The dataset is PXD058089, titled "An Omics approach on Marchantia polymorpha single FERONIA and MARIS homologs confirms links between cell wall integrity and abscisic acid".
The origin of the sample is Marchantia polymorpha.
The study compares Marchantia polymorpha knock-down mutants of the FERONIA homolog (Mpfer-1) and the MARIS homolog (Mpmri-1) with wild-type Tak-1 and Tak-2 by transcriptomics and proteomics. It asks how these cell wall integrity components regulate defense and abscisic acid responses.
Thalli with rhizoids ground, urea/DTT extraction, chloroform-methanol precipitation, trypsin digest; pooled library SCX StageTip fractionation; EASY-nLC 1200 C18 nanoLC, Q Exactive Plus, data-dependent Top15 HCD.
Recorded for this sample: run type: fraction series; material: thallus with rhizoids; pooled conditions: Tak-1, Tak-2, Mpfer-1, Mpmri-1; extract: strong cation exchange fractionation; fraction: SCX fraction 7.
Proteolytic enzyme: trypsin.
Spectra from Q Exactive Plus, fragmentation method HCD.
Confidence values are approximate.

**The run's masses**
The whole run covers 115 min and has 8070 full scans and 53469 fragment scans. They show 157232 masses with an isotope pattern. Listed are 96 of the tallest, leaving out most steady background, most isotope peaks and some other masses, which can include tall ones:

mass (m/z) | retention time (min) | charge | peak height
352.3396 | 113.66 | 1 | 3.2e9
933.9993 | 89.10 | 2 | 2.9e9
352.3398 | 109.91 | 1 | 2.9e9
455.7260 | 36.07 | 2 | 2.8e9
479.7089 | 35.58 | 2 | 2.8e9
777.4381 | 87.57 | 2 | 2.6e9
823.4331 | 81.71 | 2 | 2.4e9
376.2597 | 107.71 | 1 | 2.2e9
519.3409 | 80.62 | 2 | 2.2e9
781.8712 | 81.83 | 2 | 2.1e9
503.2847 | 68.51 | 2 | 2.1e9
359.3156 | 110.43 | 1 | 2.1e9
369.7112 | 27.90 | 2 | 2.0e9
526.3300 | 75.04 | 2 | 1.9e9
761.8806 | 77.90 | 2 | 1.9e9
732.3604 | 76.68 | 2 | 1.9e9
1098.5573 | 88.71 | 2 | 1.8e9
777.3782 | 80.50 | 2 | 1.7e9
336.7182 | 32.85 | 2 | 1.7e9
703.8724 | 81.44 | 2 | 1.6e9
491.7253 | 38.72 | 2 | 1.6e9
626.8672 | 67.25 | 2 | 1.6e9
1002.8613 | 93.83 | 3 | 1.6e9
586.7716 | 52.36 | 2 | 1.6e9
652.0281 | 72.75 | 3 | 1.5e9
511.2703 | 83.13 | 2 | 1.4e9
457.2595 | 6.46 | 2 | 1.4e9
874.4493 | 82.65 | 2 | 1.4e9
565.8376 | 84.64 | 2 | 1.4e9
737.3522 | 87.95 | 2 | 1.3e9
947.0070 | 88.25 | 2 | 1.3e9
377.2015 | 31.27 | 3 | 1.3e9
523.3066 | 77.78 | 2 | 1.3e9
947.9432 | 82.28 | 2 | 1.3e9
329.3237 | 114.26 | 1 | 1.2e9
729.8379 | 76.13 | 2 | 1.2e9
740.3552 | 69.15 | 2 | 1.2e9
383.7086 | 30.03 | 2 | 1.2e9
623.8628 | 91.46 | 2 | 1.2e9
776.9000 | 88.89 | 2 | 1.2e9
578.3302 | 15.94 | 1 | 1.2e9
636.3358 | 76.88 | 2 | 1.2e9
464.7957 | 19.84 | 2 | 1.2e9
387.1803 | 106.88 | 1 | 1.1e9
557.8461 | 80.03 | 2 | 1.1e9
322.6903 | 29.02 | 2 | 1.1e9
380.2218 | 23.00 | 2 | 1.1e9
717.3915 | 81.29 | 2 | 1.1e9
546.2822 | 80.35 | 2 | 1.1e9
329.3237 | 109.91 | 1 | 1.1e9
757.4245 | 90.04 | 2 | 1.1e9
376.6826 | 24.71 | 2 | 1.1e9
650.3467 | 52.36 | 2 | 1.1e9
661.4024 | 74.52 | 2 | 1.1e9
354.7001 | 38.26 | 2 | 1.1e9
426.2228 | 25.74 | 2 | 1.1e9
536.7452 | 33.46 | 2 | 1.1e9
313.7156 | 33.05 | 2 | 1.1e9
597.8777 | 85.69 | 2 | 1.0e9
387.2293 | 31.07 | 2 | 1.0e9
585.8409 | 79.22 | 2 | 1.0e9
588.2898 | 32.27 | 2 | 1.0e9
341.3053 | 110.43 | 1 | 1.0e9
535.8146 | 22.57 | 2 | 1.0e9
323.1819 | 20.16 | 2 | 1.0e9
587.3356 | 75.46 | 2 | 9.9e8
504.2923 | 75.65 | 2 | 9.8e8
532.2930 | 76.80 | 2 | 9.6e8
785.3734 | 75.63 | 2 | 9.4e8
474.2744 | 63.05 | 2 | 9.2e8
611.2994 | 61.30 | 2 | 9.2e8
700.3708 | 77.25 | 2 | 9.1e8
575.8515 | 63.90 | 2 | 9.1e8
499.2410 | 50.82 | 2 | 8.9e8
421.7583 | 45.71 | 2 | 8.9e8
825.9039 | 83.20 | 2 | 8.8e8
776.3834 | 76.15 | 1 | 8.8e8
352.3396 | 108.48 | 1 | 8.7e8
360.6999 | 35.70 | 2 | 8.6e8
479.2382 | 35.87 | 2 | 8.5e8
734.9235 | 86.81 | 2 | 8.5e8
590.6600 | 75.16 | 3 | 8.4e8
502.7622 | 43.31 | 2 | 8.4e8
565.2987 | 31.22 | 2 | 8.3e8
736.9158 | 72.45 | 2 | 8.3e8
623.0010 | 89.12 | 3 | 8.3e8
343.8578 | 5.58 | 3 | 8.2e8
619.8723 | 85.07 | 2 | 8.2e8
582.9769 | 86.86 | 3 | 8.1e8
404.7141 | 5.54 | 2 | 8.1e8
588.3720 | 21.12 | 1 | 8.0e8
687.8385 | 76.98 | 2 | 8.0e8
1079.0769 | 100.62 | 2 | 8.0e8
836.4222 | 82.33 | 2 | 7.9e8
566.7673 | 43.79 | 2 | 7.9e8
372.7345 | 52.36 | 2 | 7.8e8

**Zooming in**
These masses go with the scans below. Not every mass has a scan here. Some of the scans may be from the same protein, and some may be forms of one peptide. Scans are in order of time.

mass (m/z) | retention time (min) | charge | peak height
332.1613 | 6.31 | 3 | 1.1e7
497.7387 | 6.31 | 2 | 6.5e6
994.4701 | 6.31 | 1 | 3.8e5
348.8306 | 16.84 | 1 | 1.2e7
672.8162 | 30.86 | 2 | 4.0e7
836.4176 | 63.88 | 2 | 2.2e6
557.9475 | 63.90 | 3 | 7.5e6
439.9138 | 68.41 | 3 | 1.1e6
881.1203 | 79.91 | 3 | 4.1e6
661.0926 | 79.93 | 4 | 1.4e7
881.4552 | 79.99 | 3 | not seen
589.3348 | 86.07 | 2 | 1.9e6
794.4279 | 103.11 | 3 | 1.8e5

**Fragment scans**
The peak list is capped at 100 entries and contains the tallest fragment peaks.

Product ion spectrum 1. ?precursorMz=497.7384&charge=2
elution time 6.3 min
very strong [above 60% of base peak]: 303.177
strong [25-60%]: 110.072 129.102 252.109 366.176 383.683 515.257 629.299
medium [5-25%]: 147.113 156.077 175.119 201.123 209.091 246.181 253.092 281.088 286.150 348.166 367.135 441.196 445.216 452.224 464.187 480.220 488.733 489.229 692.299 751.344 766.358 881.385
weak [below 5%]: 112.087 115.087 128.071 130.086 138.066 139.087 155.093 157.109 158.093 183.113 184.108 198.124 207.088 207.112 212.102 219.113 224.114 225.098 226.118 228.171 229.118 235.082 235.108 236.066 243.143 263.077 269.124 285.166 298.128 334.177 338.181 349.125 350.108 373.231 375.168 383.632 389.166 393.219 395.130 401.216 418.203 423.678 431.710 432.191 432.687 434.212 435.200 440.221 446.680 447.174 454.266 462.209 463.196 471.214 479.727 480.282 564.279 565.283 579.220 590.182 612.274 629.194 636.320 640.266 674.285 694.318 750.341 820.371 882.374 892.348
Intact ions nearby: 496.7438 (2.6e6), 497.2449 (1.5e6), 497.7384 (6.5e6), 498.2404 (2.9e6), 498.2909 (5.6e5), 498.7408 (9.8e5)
Peptide candidates:
1) IDHNPDQR - high
From: NAD(+) diphosphatase (AXG93_4537s1070, A0A176VQ82)
Ion assignments:
175.119,y1
303.177,y2
418.203,y3
515.257,y4
629.299,y5
766.358,y6
383.683,y6++
881.385,y7
441.196,y7++
229.118,b2
366.176,b3
480.220,b4
692.299,b6
157.109,y1-H2O
158.093,y1-NH3
285.166,y2-H2O
286.150,y2-NH3
612.274,y5-NH3
375.168,y6-NH3++
432.191,y7-H2O++
432.687,y7-NH3++
348.166,b3-H2O
462.209,b4-H2O
463.196,b4-NH3
674.285,b6-H2O
201.123,a2
338.181,a3
452.224,a4
488.733,precursor-H2O++
489.229,precursor-NH3++
184.108,int. NP-CO
212.102,int. NP
224.114,int. HN-CO
225.098,int. DH-CO
252.109,int. HN
253.092,int. DH
367.135,int. DHN
464.187,int. DHNP
110.072,imm(H)
112.087,imm(R-NH3)

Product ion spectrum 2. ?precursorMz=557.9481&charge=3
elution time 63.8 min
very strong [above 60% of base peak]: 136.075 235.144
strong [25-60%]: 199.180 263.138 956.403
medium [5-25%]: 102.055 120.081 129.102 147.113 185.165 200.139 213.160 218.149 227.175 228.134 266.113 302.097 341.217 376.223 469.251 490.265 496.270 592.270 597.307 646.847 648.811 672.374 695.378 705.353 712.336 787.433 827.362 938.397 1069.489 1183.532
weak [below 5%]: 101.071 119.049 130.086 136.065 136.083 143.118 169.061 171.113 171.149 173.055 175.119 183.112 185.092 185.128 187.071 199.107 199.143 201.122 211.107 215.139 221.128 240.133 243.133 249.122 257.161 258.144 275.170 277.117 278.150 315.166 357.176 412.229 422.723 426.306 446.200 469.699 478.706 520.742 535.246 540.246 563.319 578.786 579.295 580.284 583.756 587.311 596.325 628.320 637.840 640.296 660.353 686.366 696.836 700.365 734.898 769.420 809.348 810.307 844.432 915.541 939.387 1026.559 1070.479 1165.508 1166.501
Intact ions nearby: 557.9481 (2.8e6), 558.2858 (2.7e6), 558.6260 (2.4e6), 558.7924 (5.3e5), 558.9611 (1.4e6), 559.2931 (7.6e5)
Peptide candidates:
1) YVLINIEDDQGHQK - high
From: NAD(+) diphosphatase (AXG93_4537s1070, A0A176VQ82)
Ion assignments:
147.113,y1
275.170,y2
412.229,y3
469.251,y4
597.307,y5
712.336,y6
827.362,y7
956.403,y8
478.706,y8++
1069.489,y9
535.246,y9++
1183.532,y10
592.270,y10++
648.811,y11++
705.353,y12++
263.138,b2
376.223,b3
129.102,y1-H2O
130.086,y1-NH3
257.161,y2-H2O
258.144,y2-NH3
580.284,y5-NH3
809.348,y7-H2O
938.397,y8-H2O
939.387,y8-NH3
469.699,y8-H2O++
1166.501,y10-NH3
583.756,y10-NH3++
640.296,y11-NH3++
696.836,y12-NH3++
235.144,a2
185.165,int. VL-CO
199.180,int. LI-CO
200.139,int. IN-CO
213.160,int. VL
215.139,int. IE-CO
227.175,int. LI
228.134,int. IN
243.133,int. IE
341.217,int. LIN
357.176,int. NIE
101.071,imm(Q)
102.055,imm(E)
136.075,imm(Y)

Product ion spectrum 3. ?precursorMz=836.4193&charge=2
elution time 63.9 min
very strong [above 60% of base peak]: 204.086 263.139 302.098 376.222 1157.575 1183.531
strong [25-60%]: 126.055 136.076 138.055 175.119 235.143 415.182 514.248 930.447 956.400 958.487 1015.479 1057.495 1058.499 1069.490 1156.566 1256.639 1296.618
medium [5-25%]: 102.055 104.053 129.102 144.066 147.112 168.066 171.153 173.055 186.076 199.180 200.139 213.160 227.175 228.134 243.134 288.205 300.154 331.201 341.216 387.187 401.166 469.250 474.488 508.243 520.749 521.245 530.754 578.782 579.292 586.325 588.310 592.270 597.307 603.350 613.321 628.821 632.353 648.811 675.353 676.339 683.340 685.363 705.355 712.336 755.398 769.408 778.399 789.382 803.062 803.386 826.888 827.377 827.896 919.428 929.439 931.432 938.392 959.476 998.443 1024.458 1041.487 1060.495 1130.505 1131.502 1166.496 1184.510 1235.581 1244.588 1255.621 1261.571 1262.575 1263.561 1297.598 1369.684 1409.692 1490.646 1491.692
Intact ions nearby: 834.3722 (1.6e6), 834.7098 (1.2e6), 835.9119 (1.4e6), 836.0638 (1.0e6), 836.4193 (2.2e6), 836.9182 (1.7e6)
Same neutral mass as scan 2, in a different charge state and at about the same time. The peaks in common include scan 2's y5, y6, y8, y9, y10, y10++, y11++ and y12++.
Peptide candidates:
1) YVLINIEDDQGHQK - high
From: NAD(+) diphosphatase (AXG93_4537s1070, A0A176VQ82)
Ion assignments:
147.112,y1
469.250,y4
597.307,y5
712.336,y6
956.400,y8
1069.490,y9
1183.531,y10
592.270,y10++
1296.618,y11
648.811,y11++
1409.692,y12
705.355,y12++
263.139,b2
376.222,b3
603.350,b5
129.102,y1-H2O
938.392,y8-H2O
1166.496,y10-NH3
586.325,b5-NH3
1058.499,b9-NH3
235.143,a2
827.896,precursor-NH3++
341.216,int. LIN
102.055,imm(E)
136.076,imm(Y)

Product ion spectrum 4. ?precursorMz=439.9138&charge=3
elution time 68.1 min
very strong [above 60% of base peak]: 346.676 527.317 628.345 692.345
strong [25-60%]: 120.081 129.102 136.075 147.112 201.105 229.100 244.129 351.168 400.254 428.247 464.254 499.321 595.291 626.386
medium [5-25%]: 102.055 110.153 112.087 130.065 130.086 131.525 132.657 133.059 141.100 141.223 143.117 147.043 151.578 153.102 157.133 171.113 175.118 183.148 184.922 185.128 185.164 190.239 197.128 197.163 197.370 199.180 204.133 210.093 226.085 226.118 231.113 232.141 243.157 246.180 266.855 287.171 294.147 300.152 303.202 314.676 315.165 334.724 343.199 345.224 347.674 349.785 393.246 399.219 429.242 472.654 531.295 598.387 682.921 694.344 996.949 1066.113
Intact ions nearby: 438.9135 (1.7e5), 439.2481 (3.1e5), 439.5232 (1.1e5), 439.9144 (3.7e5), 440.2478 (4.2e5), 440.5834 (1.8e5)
Peptide candidates:
1) KDALVVPMIGM(ox)K - high
From: NAD(+) diphosphatase (AXG93_4537s1070, A0A176VQ82)
Ion assignments:
147.112,y1
294.147,y2
351.168,y3
464.254,y4
595.291,y5
692.345,y6
346.676,y6++
244.129,b2
315.165,b3
428.247,b4
527.317,b5
626.386,b6
129.102,y1-H2O
130.086,y1-NH3
531.295,y5-CH4SO
628.345,y6-CH4SO
314.676,y6-CH4SO++
226.118,b2-H2O
287.171,a3
400.254,a4
499.321,a5
598.387,a6
300.152,int. DAL

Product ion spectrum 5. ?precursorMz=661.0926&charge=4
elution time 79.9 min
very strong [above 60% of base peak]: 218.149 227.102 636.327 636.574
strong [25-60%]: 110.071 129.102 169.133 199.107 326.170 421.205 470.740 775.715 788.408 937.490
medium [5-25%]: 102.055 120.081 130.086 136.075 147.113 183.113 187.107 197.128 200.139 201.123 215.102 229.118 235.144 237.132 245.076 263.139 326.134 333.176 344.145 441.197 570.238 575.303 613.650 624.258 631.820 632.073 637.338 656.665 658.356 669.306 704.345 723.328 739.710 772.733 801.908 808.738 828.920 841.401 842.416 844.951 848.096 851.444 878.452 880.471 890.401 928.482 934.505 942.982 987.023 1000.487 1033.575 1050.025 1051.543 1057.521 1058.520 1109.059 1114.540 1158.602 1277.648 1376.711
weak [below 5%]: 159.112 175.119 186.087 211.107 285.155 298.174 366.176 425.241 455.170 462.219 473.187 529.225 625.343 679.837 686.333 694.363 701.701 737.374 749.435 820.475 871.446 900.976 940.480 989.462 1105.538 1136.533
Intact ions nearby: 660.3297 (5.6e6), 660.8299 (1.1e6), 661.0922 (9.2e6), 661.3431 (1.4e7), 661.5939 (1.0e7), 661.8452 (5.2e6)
Peptide candidates:
1) VPEVDEVNALPRPAVDVHELEDAK - high
From: NAD(+) diphosphatase (AXG93_4537s1070, A0A176VQ82)
Ion assignments:
147.113,y1
218.149,y2
333.176,y3
462.219,y4
575.303,y5
704.345,y6
841.401,y7
421.205,y7++
940.480,y8
470.740,y8++
788.408,y14++
844.951,y15++
880.471,y16++
937.490,y17++
987.023,y18++
658.356,y18+++
1051.543,y19++
1109.059,y20++
739.710,y20+++
1158.602,y21++
772.733,y21+++
848.096,y23+++
636.327,y23++++
197.128,b2
326.170,b3
425.241,b4
669.306,b6
851.444,b16++
900.976,b17++
808.738,b22+++
129.102,y1-H2O
130.086,y1-NH3
200.139,y2-H2O
201.123,y2-NH3
686.333,y6-H2O
928.482,y17-H2O++
169.133,a2
298.174,a3
186.087,int. NA
187.107,int. VD-CO
199.107,int. PE-CO
211.107,int. EV-H2O
215.102,int. VD
227.102,int. PE
229.118,int. EV
237.132,int. VH
245.076,int. DE
285.155,int. VNA
326.134,int. EVD-H2O
344.145,int. EVD
366.176,int. VHE
441.197,int. PEVD
473.187,int. EVDE
570.238,int. PEVDE
102.055,imm(E)
110.071,imm(H)
636.574,y23++++ M+1

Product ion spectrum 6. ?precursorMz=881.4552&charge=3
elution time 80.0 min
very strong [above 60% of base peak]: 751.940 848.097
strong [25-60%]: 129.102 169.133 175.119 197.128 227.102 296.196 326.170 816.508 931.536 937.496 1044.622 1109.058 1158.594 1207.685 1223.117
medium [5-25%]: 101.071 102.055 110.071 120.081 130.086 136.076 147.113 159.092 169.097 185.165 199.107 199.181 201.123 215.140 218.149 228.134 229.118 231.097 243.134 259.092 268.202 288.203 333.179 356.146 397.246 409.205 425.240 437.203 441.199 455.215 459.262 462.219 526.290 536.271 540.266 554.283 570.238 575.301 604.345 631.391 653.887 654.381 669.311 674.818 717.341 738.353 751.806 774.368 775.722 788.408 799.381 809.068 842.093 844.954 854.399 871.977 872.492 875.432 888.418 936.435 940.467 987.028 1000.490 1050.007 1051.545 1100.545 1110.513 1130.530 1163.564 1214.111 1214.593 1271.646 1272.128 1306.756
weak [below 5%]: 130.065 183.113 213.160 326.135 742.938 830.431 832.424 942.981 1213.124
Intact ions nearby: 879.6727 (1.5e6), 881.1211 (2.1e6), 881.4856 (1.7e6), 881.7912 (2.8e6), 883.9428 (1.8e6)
Peptide candidates:
1) VPEVDEVNALPRPAVDVHELEDAK via the M+1 peak - high
From: NAD(+) diphosphatase (AXG93_4537s1070, A0A176VQ82)
Ion assignments:
147.113,y1
218.149,y2
333.179,y3
462.219,y4
575.301,y5
940.467,y8
788.408,y14++
844.954,y15++
937.496,y17++
987.028,y18++
1051.545,y19++
1109.058,y20++
1158.594,y21++
1223.117,y22++
1271.646,y23++
848.097,y23+++
197.128,b2
326.170,b3
425.240,b4
540.266,b5
669.311,b6
129.102,y1-H2O
130.086,y1-NH3
201.123,y2-NH3
1100.545,y20-NH3++
1214.111,y22-H2O++
1214.593,y22-NH3++
936.435,b9-NH3
169.133,a2
397.246,a4
875.432,precursor-NH3+++
441.199,int. PEVD
570.238,int. PEVDE
102.055,imm(E)
110.071,imm(H)

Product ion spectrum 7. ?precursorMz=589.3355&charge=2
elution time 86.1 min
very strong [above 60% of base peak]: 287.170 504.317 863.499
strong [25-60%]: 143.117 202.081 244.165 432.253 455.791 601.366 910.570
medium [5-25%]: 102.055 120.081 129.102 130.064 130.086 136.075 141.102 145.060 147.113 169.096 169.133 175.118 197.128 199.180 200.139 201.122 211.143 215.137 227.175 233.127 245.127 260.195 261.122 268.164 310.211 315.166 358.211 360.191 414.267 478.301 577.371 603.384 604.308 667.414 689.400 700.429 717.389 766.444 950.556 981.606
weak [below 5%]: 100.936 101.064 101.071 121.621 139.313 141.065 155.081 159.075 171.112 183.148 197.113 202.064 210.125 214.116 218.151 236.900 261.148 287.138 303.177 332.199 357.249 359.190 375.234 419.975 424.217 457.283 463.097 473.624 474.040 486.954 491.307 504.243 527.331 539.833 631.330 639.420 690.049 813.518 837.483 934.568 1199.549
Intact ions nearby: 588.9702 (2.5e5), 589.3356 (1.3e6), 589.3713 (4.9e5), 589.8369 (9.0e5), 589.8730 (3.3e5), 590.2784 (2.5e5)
Peptide candidates:
1) SGGIPYVPFLK - high
From: Methyltransferase domain-containing protein (AXG93_323s1000, A0A176VSF1)
Ion assignments:
147.113,y1
260.195,y2
504.317,y4
603.384,y5
766.444,y6
863.499,y7
432.253,y7++
145.060,b2
202.081,b3
315.166,b4
129.102,y1-H2O
130.086,y1-NH3
287.170,a4
268.164,int. GIP
358.211,int. PFL
360.191,int. PYV
604.308,int. PYVPF
120.081,imm(F)
136.075,imm(Y)

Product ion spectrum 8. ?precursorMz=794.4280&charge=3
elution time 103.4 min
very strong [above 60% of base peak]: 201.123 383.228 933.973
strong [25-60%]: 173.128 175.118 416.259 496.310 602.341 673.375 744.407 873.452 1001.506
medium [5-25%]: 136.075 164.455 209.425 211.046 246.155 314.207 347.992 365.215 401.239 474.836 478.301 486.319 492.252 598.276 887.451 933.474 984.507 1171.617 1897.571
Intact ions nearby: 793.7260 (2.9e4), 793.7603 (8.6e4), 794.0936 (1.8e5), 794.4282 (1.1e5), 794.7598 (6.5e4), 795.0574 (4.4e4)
Peptide candidates: no reliable match

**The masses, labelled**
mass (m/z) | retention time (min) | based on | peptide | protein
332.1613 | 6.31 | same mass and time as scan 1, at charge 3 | IDHNPDQR | NAD(+) diphosphatase (A0A176VQ82)
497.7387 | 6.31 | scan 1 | IDHNPDQR | NAD(+) diphosphatase (A0A176VQ82)
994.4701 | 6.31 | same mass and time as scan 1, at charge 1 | IDHNPDQR | NAD(+) diphosphatase (A0A176VQ82)
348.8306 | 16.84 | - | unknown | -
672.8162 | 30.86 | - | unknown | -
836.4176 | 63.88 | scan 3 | YVLINIEDDQGHQK | NAD(+) diphosphatase (A0A176VQ82)
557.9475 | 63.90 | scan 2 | YVLINIEDDQGHQK | NAD(+) diphosphatase (A0A176VQ82)
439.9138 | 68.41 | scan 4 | KDALVVPMIGM(ox)K | NAD(+) diphosphatase (A0A176VQ82)
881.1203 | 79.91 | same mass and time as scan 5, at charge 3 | VPEVDEVNALPRPAVDVHELEDAK | NAD(+) diphosphatase (A0A176VQ82)
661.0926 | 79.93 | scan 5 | VPEVDEVNALPRPAVDVHELEDAK | NAD(+) diphosphatase (A0A176VQ82)
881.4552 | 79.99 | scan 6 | VPEVDEVNALPRPAVDVHELEDAK via the M+1 peak | NAD(+) diphosphatase (A0A176VQ82)
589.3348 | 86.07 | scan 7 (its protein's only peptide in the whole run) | SGGIPYVPFLK | Methyltransferase domain-containing protein (A0A176VSF1) (rests on one peptide)
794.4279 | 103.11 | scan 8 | unknown | -

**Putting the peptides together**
- Scans 1, 2, 3, 4, 5 and 6: 4 peptides of NAD(+) diphosphatase (AXG93_4537s1070, A0A176VQ82). These scans cover residues 180-191, 390-413, 479-492 and 532-539 of its 577 residues.